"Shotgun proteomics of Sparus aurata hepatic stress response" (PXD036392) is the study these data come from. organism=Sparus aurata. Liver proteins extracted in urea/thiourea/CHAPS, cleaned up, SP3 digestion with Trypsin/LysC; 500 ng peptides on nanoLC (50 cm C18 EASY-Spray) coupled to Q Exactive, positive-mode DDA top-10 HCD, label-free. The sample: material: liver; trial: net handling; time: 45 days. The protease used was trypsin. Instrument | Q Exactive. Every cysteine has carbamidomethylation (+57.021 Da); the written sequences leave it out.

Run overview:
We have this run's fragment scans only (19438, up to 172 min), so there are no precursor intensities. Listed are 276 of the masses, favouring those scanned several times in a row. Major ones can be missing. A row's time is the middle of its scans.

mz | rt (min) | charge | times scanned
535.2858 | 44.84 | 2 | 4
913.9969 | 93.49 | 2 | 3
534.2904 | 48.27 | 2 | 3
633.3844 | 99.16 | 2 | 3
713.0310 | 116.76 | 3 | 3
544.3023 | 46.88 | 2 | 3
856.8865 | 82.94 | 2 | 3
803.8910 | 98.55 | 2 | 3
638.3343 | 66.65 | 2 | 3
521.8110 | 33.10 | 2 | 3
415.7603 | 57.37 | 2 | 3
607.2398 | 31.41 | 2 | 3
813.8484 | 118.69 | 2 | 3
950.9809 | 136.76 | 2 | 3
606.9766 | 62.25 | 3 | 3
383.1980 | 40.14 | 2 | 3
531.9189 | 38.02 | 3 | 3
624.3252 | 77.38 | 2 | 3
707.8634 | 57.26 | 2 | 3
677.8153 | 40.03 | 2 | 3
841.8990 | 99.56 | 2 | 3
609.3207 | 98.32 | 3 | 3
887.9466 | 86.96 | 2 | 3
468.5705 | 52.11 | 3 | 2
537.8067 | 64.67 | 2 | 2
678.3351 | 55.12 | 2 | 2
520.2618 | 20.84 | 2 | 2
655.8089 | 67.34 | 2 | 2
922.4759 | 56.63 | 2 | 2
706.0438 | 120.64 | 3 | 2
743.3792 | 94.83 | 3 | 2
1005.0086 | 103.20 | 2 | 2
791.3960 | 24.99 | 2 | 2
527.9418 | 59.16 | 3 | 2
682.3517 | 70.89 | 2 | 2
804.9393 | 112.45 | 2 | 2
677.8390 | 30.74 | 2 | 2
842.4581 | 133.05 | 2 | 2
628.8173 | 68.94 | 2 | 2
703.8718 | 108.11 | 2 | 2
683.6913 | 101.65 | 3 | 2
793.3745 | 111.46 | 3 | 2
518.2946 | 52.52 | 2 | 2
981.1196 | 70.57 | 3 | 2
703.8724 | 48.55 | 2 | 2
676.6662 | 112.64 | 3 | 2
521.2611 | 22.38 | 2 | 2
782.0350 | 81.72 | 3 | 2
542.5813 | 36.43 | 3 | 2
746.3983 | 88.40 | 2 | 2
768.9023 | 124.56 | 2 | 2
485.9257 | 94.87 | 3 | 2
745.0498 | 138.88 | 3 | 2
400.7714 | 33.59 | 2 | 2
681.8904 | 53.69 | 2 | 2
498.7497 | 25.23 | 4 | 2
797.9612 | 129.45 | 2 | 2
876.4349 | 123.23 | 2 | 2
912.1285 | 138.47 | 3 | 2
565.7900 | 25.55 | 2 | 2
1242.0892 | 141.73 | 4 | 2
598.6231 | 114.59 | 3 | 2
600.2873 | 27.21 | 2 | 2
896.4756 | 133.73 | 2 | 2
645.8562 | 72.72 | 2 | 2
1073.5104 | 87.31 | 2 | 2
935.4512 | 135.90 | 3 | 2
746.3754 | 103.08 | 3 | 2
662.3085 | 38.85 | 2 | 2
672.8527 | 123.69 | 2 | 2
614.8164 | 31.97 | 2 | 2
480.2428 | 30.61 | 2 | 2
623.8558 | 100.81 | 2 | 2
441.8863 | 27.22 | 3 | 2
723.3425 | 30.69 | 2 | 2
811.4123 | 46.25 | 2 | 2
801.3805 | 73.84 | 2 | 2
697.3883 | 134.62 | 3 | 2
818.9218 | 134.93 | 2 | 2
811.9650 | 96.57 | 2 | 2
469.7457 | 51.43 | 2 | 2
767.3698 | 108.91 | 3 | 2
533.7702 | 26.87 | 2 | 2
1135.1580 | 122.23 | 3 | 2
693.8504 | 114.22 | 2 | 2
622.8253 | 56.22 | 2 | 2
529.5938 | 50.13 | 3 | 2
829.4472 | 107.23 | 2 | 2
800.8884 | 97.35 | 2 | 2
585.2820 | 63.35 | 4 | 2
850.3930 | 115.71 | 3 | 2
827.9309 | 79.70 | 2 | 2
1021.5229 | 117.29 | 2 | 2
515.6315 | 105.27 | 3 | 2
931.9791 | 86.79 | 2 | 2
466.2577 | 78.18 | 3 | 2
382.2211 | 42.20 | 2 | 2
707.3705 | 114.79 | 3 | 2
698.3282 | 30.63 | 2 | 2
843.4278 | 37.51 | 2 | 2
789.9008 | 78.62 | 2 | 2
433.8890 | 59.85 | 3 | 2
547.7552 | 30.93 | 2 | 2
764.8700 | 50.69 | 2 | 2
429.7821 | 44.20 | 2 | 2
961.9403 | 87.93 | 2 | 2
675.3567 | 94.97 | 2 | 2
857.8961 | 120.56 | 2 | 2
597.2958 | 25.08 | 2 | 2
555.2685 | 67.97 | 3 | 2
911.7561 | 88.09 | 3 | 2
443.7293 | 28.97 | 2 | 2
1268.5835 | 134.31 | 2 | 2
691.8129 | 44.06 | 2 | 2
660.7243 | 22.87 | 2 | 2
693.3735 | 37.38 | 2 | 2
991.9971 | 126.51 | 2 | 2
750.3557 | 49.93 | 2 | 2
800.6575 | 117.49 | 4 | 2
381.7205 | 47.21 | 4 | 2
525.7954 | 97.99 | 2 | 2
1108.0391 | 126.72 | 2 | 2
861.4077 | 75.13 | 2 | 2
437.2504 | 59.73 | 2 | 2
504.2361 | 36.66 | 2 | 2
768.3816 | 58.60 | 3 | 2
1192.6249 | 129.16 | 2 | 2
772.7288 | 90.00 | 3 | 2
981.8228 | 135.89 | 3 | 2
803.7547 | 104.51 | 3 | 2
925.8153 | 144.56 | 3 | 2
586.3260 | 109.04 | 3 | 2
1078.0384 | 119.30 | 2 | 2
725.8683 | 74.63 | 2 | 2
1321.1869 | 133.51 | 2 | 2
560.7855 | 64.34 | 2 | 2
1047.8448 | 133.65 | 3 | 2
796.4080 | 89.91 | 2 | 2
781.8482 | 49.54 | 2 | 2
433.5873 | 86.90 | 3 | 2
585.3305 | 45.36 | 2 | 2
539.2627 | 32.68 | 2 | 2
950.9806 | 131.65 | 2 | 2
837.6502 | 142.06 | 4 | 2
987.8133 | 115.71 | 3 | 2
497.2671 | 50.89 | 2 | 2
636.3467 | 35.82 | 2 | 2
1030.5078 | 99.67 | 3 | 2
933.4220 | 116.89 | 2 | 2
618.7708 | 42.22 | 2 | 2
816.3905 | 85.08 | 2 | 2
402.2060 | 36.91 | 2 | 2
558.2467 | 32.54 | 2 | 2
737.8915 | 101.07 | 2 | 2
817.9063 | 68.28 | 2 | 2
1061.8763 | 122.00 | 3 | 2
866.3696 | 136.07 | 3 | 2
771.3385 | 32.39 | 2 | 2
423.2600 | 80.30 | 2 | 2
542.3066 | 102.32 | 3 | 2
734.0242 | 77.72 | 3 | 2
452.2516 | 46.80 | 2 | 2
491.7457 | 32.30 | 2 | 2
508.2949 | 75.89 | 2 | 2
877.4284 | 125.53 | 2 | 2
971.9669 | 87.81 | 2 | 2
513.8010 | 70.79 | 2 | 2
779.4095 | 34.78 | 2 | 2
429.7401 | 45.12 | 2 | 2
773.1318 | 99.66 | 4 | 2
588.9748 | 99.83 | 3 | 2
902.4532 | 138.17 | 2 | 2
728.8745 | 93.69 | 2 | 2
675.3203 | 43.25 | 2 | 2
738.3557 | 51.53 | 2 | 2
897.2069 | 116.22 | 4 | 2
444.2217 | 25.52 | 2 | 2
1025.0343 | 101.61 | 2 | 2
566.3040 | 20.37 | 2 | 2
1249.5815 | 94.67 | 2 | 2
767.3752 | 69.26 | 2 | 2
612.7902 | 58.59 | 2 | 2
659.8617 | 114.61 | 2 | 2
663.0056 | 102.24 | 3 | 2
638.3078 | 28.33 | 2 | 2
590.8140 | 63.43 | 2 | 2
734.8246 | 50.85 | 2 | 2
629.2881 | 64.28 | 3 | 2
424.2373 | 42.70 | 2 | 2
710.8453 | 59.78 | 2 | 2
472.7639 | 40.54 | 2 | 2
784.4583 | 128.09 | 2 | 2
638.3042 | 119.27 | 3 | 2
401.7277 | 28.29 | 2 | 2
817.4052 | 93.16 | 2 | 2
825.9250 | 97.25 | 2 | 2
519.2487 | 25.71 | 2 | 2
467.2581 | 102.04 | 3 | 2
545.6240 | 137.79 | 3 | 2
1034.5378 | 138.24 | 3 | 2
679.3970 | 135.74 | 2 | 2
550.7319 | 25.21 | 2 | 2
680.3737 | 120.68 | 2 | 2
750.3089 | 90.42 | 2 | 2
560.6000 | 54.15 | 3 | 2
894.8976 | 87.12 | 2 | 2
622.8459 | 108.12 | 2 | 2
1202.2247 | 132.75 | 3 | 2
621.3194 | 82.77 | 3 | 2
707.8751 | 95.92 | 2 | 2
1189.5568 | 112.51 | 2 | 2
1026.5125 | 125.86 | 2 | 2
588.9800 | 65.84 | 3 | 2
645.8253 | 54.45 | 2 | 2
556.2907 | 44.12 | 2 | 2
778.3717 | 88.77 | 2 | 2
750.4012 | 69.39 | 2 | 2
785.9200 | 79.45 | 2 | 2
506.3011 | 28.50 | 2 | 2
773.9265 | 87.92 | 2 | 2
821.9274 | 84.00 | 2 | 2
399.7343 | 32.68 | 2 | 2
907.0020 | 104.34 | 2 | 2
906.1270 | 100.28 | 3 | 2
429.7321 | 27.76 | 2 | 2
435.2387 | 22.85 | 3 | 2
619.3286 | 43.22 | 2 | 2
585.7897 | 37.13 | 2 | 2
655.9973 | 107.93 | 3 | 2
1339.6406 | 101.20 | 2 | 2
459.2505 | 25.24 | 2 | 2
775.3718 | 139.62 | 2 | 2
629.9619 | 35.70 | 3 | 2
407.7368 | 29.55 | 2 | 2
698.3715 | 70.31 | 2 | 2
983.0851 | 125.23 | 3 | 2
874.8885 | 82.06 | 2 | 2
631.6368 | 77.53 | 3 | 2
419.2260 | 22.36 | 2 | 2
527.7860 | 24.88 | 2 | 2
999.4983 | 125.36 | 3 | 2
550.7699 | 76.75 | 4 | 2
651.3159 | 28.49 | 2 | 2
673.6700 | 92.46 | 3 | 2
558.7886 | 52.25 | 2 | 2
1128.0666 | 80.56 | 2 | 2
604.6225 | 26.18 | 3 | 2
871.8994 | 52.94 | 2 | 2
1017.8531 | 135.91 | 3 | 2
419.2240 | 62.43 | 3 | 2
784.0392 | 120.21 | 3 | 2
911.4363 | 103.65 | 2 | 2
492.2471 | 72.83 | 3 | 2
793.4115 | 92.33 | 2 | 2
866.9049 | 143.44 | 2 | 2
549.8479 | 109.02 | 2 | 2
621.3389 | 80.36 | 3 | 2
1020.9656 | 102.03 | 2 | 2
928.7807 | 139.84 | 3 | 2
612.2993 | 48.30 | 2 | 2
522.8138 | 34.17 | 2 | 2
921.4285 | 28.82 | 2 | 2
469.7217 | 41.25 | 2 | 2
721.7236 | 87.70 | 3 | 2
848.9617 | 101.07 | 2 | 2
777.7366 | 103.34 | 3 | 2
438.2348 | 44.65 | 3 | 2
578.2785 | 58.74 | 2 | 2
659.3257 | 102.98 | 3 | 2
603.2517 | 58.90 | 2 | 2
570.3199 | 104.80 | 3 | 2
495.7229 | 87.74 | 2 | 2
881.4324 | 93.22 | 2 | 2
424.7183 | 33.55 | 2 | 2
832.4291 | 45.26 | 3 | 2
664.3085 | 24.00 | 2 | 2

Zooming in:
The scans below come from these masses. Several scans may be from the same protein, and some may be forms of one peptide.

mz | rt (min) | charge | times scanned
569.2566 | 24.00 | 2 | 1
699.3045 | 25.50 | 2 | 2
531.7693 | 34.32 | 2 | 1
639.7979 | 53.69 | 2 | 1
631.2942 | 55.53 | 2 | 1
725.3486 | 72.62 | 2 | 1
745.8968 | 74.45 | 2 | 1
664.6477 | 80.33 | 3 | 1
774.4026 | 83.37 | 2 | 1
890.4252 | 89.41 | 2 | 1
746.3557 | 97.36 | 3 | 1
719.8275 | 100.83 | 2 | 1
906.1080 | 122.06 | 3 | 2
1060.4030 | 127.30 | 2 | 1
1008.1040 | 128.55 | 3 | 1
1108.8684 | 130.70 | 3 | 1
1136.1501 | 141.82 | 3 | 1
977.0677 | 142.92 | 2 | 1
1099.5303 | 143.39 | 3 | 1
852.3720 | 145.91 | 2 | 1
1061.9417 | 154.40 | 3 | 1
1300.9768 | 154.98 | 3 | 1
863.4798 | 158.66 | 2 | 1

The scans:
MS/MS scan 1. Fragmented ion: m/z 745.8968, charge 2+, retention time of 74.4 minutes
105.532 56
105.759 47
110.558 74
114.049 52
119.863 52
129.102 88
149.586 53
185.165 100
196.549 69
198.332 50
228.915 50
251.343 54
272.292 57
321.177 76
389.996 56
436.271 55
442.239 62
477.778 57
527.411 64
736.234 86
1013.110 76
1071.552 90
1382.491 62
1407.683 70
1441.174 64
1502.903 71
Annotation: 321.177 (y3) | 1071.552 (b9) | 129.102 (y1-H2O)
Candidate: LLRAEMEDLVSSK
Assignment confidence: 60%
Next best: something else (40%)
From: Myosin-9 (MYH9, A0A671YF98), if the peptide is right

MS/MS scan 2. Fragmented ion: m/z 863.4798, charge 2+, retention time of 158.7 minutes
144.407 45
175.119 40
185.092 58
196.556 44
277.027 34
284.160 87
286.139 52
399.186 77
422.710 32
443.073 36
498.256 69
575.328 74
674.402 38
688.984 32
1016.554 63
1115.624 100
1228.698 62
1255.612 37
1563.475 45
Annotation: 175.119 (y1) | 575.328 (y4) | 674.402 (y5) | 1016.554 (y8) | 1115.624 (y9) | 1228.698 (y10) | 185.092 (b2) | 284.160 (b3) | 399.186 (b4) | 498.256 (b5) | 286.139 (int(AVD))
Candidate: (ac)-AAVDVIVDNLVTLWR
Assignment confidence: 99%
From: Fat storage inducing transmembrane protein 2 (FITM2, A0A671UZ68)

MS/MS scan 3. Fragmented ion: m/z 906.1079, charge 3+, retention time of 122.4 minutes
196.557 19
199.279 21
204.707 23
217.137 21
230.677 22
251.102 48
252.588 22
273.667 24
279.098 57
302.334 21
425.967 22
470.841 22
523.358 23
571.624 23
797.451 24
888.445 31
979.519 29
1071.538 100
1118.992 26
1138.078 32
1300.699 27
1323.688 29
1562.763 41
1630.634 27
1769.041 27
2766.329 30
Annotation: 1071.538 (y10) | 1300.699 (y12) | 1562.763 (y14) | 888.445 (y16^2) | 1138.078 (y21^2) | 279.098 (b2) | 251.102 (a2)
Candidate: DYYSGEILNVDFTKPTEAAAEINR
Assignment confidence: 90%
From: Serpin peptidase inhibitor, clade A (alpha-1 antiproteinase, antitrypsin), member 1 (SERPINA4, A0A671VHN9)

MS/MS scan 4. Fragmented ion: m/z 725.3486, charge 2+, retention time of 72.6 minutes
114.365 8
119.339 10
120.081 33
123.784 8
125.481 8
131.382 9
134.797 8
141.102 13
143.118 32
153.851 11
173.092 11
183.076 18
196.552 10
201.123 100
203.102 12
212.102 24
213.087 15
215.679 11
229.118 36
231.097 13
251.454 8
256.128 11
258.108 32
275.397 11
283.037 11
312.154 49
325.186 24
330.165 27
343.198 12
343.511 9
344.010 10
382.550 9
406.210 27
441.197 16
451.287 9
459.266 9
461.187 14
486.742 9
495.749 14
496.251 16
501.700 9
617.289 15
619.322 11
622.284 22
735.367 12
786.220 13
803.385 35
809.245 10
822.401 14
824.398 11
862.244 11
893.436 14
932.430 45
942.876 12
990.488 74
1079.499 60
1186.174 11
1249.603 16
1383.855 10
Annotation: 461.187 (y4) | 617.289 (y5) | 803.385 (y7) | 932.430 (y8) | 1079.499 (y9) | 1249.603 (y11) | 258.108 (b3) | 183.076 (b2-H2O) | 486.742 (b9-NH3^2) | 173.092 (a2) | 120.081 (imm F)
Candidate: EAGIFESVRPSEE
Assignment confidence: 95%
From: Cytochrome c oxidase subunit 6C (COX6c1, A0A0F6MX81)
Likely interfering peptide: DITEPASLSEAGMK (2+), giving 229.118 (b2) | 330.165 (b3) | 406.210 (y4) | 622.284 (y6) | 735.367 (y7) | 822.401 (y8) | 893.436 (y9) | 990.488 (y10)

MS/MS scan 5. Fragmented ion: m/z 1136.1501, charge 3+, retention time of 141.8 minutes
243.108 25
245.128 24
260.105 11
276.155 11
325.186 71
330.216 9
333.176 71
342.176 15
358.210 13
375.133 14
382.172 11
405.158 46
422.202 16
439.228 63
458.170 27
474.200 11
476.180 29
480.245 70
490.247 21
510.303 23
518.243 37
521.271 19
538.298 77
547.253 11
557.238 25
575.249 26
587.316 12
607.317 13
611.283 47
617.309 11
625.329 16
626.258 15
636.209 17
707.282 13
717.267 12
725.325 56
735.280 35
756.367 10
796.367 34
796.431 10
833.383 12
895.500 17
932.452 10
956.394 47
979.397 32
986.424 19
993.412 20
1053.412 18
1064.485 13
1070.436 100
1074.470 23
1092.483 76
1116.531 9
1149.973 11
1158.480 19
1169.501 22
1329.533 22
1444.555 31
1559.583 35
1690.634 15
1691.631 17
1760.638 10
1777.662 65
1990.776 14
Annotation: 276.155 (y2) | 333.176 (y3) | 480.245 (y4) | 611.283 (y5) | 725.325 (y6) | 796.367 (y7) | 956.394 (y8) | 1070.436 (y9) | 1169.501 (y10) | 1329.533 (y11) | 1444.555 (y12) | 1559.583 (y13) | 1690.634 (y14) | 1777.662 (y15) | 1990.776 (y17) | 476.180 (b5) | 575.249 (b6) | 735.280 (b7) | 979.397 (b9) | 1092.483 (b10) | 1053.412 (y9-NH3) | 1760.638 (y15-NH3) | 458.170 (b5-H2O) | 557.238 (b6-H2O) | 717.267 (b7-H2O) | 1074.470 (b10-H2O) | 547.253 (a6) | 707.282 (a7) | 1064.485 (a10) | 243.108 (int(QN)) | 245.128 (int(PF)) | 260.105 (int(VC)) | 325.186 (int(PVQ)) | 342.176 (int(VQN)) | 358.210 (int(PFI)) | 375.133 (int(DVC)) | 405.158 (int(CPF)) | 439.228 (int(PVQN)) | 518.243 (int(CPFI)) | 538.298 (int(PVQNV)) | 625.329 (int(PVQNVS)) | 1691.631 (y14 M+1)
Candidate: TGAMDVCPFIPVQNVSMDDCVNCANMFGEK
Assignment confidence: 99%
From: Formimidoyltransferase-cyclodeaminase (FTCD, A0A671YZ77)

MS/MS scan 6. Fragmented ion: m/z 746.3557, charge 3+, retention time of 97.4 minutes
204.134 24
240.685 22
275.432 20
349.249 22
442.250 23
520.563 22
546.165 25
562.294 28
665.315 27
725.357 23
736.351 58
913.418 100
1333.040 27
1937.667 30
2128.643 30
Annotation: 562.294 (y5) | 725.357 (y6) | 913.418 (y8) | 665.315 (b5) | 736.351 (b6)
Candidate: HNNWIAPTVYQGMYNATTR
Assignment confidence: 90%
From: Aldo-keto reductase family 7, member A3 (aflatoxin aldehyde reductase) (AKR7L, A0A671VY32)

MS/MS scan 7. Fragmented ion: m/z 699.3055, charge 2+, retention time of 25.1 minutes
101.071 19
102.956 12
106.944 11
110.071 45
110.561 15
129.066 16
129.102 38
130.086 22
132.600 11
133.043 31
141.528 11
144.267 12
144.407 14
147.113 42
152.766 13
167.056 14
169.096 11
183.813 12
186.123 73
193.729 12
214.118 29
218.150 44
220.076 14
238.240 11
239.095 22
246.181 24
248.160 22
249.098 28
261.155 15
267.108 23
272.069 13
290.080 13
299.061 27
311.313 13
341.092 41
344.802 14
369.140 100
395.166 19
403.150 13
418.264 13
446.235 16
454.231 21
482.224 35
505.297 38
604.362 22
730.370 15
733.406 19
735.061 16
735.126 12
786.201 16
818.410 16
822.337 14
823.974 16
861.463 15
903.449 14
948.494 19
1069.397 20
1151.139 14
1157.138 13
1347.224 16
Annotation: 147.113 (y1) | 248.160 (y2) | 418.264 (y4) | 505.297 (y5) | 604.362 (y6) | 733.406 (y7) | 861.463 (y8) | 948.494 (y9) | 290.080 (b2) | 129.102 (y1-H2O) | 130.086 (y1-NH3) | 272.069 (b2-H2O) | 101.071 (imm Q) | 133.043 (imm C(cam))
Candidate: ECCSQEVSAVTK
Assignment confidence: 99%
From: Programmed cell death 2 (PDCD2, A0A671U1L4)

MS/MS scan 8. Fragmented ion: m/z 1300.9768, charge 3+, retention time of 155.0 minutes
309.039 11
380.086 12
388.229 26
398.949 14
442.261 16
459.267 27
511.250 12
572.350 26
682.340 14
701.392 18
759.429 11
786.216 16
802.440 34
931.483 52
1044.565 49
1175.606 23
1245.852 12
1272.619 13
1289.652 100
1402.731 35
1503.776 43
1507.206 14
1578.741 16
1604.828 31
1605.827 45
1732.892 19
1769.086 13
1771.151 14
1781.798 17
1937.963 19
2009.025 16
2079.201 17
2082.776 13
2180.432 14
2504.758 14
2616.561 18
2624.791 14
Annotation: 388.229 (y3) | 459.267 (y4) | 572.350 (y5) | 701.392 (y6) | 802.440 (y7) | 931.483 (y8) | 1044.565 (y9) | 1175.606 (y10) | 1289.652 (y11) | 1402.731 (y12) | 1503.776 (y13) | 1604.828 (y14) | 1732.892 (y15) | 1578.741 (b15) | 1272.619 (y11-NH3) | 682.340 (b7-NH3) | 1605.827 (y14 M+1)
Candidate: GALENTLADTEGRYSAMLAGFQTTINMLETELANVR
Assignment confidence: 90%
From: Keratin 15 (krt94, A0A671TYG4) (or a close relative)

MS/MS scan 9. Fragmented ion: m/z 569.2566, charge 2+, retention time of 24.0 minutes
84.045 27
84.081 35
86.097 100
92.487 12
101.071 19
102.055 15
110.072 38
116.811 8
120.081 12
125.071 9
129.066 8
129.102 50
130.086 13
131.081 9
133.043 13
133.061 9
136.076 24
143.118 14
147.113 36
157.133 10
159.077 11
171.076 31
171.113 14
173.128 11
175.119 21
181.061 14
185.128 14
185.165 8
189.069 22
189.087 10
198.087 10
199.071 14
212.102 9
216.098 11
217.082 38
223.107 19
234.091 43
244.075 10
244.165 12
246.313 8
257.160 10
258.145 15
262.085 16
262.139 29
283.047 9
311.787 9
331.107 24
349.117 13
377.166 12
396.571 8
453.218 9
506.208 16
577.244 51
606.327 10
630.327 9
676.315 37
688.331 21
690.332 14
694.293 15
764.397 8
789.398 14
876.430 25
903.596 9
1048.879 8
Annotation: 147.113 (y1) | 262.139 (y2) | 377.166 (y3) | 506.208 (y4) | 577.244 (y5) | 676.315 (y6) | 789.398 (y7) | 876.430 (y8) | 262.085 (b2) | 349.117 (b3) | 129.102 (y1-H2O) | 130.086 (y1-NH3) | 244.075 (b2-H2O) | 331.107 (b3-H2O) | 133.043 (a1) | 234.091 (a2) | 84.045 (imm E-H2O) | 84.081 (imm K-NH3) | 86.097 (imm L/I) | 102.055 (imm E)
Candidate: CTSIVAEDDK
Assignment confidence: 99%
From: Acid ceramidase (ASAH1, A0A671Y9I3)

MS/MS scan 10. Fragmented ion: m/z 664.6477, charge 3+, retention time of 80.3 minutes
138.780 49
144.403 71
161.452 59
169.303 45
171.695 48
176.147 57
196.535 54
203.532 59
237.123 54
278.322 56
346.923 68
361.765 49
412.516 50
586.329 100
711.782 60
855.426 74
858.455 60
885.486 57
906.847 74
Annotation: 855.426 (y7)
Candidate: MQNQRSTGSFVGELM(ox)YK
Assignment confidence: 35%
Next best: something else (65%)
From: Solute carrier family 25 member 12 (SLC25A12, A0A671Z363), if the peptide is right

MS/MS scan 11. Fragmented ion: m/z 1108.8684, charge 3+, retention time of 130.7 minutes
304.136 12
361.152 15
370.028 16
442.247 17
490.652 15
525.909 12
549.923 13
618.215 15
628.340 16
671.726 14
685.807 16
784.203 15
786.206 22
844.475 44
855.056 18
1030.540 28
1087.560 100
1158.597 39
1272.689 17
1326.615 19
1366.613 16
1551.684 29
Annotation: 844.475 (y8) | 1030.540 (y10) | 1087.560 (y11) | 1158.597 (y12) | 361.152 (b3) | 1551.684 (b13)
Candidate: TMQVFEEGRTEGWGATCLLAGGEPTVELTGK
Assignment confidence: 60%
Next best: something else (40%)
From: Glycerate kinase (GLYCTK, A0A671W8V3), if the peptide is right

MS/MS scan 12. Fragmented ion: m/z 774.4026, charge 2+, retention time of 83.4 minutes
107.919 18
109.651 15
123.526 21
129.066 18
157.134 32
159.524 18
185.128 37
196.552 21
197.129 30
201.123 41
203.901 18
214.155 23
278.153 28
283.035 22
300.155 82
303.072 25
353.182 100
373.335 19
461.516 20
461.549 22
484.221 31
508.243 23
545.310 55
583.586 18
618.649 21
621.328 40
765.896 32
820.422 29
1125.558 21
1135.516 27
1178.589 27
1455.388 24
Annotation: 278.153 (y2) | 508.243 (y4) | 621.328 (y5) | 820.422 (y7) | 1178.589 (y10) | 353.182 (b3-NH3) | 484.221 (b4-NH3) | 214.155 (a2)
Candidate: QLQMVQAQLTEMK
Assignment confidence: 90%
From: Myosin-9 (MYH9, A0A671YF98)

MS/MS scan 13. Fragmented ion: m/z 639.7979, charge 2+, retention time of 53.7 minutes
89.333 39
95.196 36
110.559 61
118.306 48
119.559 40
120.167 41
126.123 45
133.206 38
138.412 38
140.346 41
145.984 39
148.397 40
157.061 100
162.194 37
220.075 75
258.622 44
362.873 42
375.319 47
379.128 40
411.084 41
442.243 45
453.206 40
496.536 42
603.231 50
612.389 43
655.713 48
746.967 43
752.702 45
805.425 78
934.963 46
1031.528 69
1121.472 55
Annotation: 805.425 (y7) | 1031.528 (y9) | 220.075 (a2)
Candidate: CSPETLSDLEK
Assignment confidence: 60%
Next best: something else (40%)
From: Tetraspanin (TSPAN6, A0A671W3Q3), if the peptide is right

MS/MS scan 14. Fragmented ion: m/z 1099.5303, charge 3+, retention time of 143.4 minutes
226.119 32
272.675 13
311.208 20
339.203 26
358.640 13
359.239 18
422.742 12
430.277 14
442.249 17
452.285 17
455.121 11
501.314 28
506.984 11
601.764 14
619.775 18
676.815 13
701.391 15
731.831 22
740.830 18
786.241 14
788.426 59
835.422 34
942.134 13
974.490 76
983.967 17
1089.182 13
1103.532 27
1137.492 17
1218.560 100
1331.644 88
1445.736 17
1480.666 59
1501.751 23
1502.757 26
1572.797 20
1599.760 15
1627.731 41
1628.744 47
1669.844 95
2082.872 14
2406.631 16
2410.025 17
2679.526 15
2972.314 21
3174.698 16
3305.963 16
Annotation: 359.239 (y3) | 430.277 (y4) | 501.314 (y5) | 701.391 (y7) | 788.426 (y8) | 974.490 (y10) | 1103.532 (y11) | 1218.560 (y12) | 1331.644 (y13) | 1501.751 (y15) | 1572.797 (y16) | 1669.844 (y17) | 835.422 (y17^2) | 1137.492 (b9) | 619.775 (b10^2) | 1480.666 (b12) | 1627.731 (b13) | 731.831 (b12-H2O^2) | 226.119 (int(PAG)) | 339.203 (int(PAGL)) | 452.285 (int(PAGLI)) | 1502.757 (y15 M+1) | 1628.744 (b13 M+1)
Candidate: QFRPPMGCYTLEFPAGLIDEGESAEAAALR
Assignment confidence: 99%
From: ADP-sugar pyrophosphatase (NUDT5, A0A671XDM8)

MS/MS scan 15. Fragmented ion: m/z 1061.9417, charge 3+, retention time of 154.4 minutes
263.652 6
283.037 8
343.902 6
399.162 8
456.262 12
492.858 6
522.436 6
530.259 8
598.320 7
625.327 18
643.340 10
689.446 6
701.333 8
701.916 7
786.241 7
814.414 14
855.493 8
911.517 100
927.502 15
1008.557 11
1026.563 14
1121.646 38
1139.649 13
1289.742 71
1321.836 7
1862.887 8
Annotation: 911.517 (y8) | 456.262 (y8^2) | 1121.646 (y10) | 1289.742 (y12) | 701.916 (y13^2) | 701.333 (b6) | 814.414 (b7) | 927.502 (b8) | 1026.563 (b9) | 1139.649 (b10) | 1008.557 (b9-H2O)
Candidate: LTEEDLLLVLISGGGSALLPAPIPPISLQEK
Assignment confidence: 90%
From: Glycerate kinase (GLYCTK, A0A671W8V3)

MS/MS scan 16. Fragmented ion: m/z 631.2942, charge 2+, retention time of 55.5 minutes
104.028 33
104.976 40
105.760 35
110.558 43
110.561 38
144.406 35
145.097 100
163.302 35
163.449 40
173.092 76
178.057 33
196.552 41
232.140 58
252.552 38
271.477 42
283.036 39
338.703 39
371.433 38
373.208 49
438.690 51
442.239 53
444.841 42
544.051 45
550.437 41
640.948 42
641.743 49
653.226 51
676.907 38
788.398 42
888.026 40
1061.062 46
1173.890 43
Annotation: 232.140 (y2) | 788.398 (y6) | 173.092 (b2) | 145.097 (a2)
Candidate: TAEGDQWELGR
Assignment confidence: 90%
From: Solute carrier family 22 member 16 (slc22a16, A0A671X3F6)

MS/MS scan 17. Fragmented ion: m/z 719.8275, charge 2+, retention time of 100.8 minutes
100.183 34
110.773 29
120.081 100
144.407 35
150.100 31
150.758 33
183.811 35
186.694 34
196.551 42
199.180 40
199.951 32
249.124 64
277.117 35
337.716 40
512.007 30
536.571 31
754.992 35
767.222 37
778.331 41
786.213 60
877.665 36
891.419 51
Annotation: 778.331 (y6) | 891.419 (y7) | 277.117 (b2) | 249.124 (a2) | 120.081 (imm F)
Candidate: FEGDVLDEDFPR
Assignment confidence: 90%
From: Vitronectin (VTN, A0A671WA49)

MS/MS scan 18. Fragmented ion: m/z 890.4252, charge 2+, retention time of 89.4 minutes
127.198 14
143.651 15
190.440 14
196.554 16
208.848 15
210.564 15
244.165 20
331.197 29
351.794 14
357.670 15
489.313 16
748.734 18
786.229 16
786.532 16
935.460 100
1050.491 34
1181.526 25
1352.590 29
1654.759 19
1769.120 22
Annotation: 244.165 (y2) | 331.197 (y3) | 935.460 (y8) | 1050.491 (y9) | 1181.526 (y10) | 1352.590 (y12)
Candidate: VSLQGNMDPCALYSPK
Assignment confidence: 90%
From: Uroporphyrinogen decarboxylase (UROD, A0A671WWX7)

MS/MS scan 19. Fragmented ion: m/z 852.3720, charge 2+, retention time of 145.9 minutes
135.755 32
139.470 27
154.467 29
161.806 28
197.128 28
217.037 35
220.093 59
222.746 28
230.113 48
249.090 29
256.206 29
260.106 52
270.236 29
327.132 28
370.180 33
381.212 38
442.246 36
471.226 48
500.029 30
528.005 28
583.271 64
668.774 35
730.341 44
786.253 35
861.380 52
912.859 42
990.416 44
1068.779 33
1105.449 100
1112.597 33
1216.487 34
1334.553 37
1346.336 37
Annotation: none
Candidate: not identified

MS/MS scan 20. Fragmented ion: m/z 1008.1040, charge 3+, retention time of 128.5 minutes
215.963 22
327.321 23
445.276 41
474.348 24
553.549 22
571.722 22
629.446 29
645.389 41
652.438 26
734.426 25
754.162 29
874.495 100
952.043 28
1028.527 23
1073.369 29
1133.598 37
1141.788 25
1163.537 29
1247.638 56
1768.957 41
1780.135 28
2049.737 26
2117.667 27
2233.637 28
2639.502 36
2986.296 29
Annotation: 445.276 (y5) | 645.389 (y7) | 874.495 (y9) | 1133.598 (y11) | 1247.638 (y12) | 2049.737 (b18)
Candidate: VDQCSGSTGCFDTCSLNCVTQSLGALGK
Assignment confidence: 60%
Next best: something else (40%)
From: C1q domain-containing protein (LOC115576181, A0A671XYN3), if the peptide is right

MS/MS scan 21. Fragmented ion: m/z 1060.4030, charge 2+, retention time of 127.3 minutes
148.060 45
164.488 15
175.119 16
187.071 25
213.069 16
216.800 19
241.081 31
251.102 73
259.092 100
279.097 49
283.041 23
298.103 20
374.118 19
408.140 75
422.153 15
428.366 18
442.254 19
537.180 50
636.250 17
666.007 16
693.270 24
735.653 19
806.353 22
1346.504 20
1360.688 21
Annotation: 148.060 (y1) | 279.097 (b2) | 408.140 (b3) | 537.180 (b4) | 636.250 (b5) | 693.270 (b6) | 806.353 (b7) | 259.092 (y2-H2O) | 251.102 (a2) | 187.071 (int(EG)) | 374.118 (int(EED)) | 422.153 (int(YEE))
Candidate: DYEEVGIDSFEEDEEGEE
Assignment confidence: 90%
From: Tubulin alpha chain (TUBA4A, A0A671YEZ2)

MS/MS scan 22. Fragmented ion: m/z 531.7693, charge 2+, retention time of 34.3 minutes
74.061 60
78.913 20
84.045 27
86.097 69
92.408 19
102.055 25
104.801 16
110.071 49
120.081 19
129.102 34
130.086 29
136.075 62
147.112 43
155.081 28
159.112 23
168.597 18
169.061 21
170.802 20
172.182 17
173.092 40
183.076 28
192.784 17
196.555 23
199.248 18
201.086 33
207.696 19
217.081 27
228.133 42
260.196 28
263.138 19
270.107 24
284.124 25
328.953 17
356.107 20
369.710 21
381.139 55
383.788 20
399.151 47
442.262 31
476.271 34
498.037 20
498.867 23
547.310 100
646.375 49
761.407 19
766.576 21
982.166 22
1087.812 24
Annotation: 147.112 (y1) | 260.196 (y2) | 476.271 (y4) | 547.310 (y5) | 646.375 (y6) | 761.407 (y7) | 201.086 (b2) | 129.102 (y1-H2O) | 130.086 (y1-NH3) | 183.076 (b2-H2O) | 284.124 (b3-H2O) | 399.151 (b4-H2O) | 102.055 (a1) | 173.092 (a2) | 74.061 (imm T) | 84.045 (imm E-H2O) | 86.097 (imm L/I)
Candidate: EATDVASEIK
Assignment confidence: 99%
From: Nucleolar protein 56 (NOP56, A0A671U415)

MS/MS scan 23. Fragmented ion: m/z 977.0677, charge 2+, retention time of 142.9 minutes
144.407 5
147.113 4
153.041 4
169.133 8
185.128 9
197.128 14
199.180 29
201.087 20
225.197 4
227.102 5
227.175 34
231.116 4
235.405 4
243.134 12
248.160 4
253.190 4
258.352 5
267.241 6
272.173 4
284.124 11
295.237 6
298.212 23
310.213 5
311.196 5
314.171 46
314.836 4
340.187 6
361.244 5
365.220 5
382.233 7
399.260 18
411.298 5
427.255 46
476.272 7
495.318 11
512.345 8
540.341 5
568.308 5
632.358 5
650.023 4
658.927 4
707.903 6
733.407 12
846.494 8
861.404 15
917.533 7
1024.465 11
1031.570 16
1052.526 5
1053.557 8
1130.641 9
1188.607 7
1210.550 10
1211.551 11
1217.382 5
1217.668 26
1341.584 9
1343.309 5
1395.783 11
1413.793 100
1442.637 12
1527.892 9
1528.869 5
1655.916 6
Annotation: 147.113 (y1) | 248.160 (y2) | 361.244 (y3) | 476.272 (y4) | 632.358 (y6) | 733.407 (y7) | 846.494 (y8) | 917.533 (y9) | 1031.570 (y10) | 1130.641 (y11) | 1217.668 (y12) | 1413.793 (y14) | 1655.916 (y16) | 227.175 (b2) | 298.212 (b3) | 427.255 (b4) | 540.341 (b5) | 1395.783 (y14-H2O) | 199.180 (a2) | 399.260 (a4) | 512.345 (a5) | 169.133 (int(PV-CO)) | 185.128 (int(LA)) | 197.128 (int(PV)) | 201.087 (int(AE)) | 243.134 (int(EL)) | 310.213 (int(LPV)) | 314.171 (int(LAE)) | 340.187 (int(ELP)) | 568.308 (int(PVSVNA))
Candidate: LLAELPVSVNALTGVDLTK
Assignment confidence: 99%
From: Flotillin (FLOT2, A0A671YIX3)
Likely interfering peptide: GPELLTM(ox)WFGESEANVR (2+), giving 284.124 (b3) | 861.404 (y8) | 1341.584 (y11) | 1442.637 (y12)

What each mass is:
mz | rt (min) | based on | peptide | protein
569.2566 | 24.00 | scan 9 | CTSIVAEDDK | ASAH1
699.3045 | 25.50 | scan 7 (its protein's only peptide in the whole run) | ECCSQEVSAVTK | PDCD2 (rests on one peptide)
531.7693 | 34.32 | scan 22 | EATDVASEIK | NOP56
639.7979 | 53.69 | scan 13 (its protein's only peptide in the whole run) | CSPETLSDLEK (uncertain) | TSPAN6, if the peptide is right (rests on one peptide)
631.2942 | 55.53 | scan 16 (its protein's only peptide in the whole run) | TAEGDQWELGR | slc22a16 (rests on one peptide)
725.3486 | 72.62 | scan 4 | EAGIFESVRPSEE | COX6c1
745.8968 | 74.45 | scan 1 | LLRAEMEDLVSSK (uncertain) | MYH9, if the peptide is right
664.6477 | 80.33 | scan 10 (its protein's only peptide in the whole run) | MQNQRSTGSFVGELM(ox)YK (only a guess) | SLC25A12, if the peptide is right (rests on one peptide)
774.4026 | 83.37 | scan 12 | QLQMVQAQLTEMK | MYH9
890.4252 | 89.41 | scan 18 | VSLQGNMDPCALYSPK | UROD
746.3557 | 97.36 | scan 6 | HNNWIAPTVYQGMYNATTR | AKR7L
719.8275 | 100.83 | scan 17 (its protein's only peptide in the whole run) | FEGDVLDEDFPR | VTN (rests on one peptide)
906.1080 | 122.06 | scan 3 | DYYSGEILNVDFTKPTEAAAEINR | SERPINA4
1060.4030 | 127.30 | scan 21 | DYEEVGIDSFEEDEEGEE | TUBA4A
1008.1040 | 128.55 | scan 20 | VDQCSGSTGCFDTCSLNCVTQSLGALGK (uncertain) | C1q domain-containing protein (A0A671XYN3), if the peptide is right
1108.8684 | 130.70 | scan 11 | TMQVFEEGRTEGWGATCLLAGGEPTVELTGK (uncertain) | GLYCTK, if the peptide is right
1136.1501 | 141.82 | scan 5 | TGAMDVCPFIPVQNVSMDDCVNCANMFGEK | FTCD
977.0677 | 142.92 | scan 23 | LLAELPVSVNALTGVDLTK | FLOT2
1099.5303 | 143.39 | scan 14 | QFRPPMGCYTLEFPAGLIDEGESAEAAALR | NUDT5
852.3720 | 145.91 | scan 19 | unlabelled | -
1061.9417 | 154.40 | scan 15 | LTEEDLLLVLISGGGSALLPAPIPPISLQEK | GLYCTK
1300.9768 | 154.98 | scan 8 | GALENTLADTEGRYSAMLAGFQTTINMLETELANVR | krt94 (or a close relative)
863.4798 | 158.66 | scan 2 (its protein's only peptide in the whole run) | (ac)-AAVDVIVDNLVTLWR | FITM2 (rests on one peptide)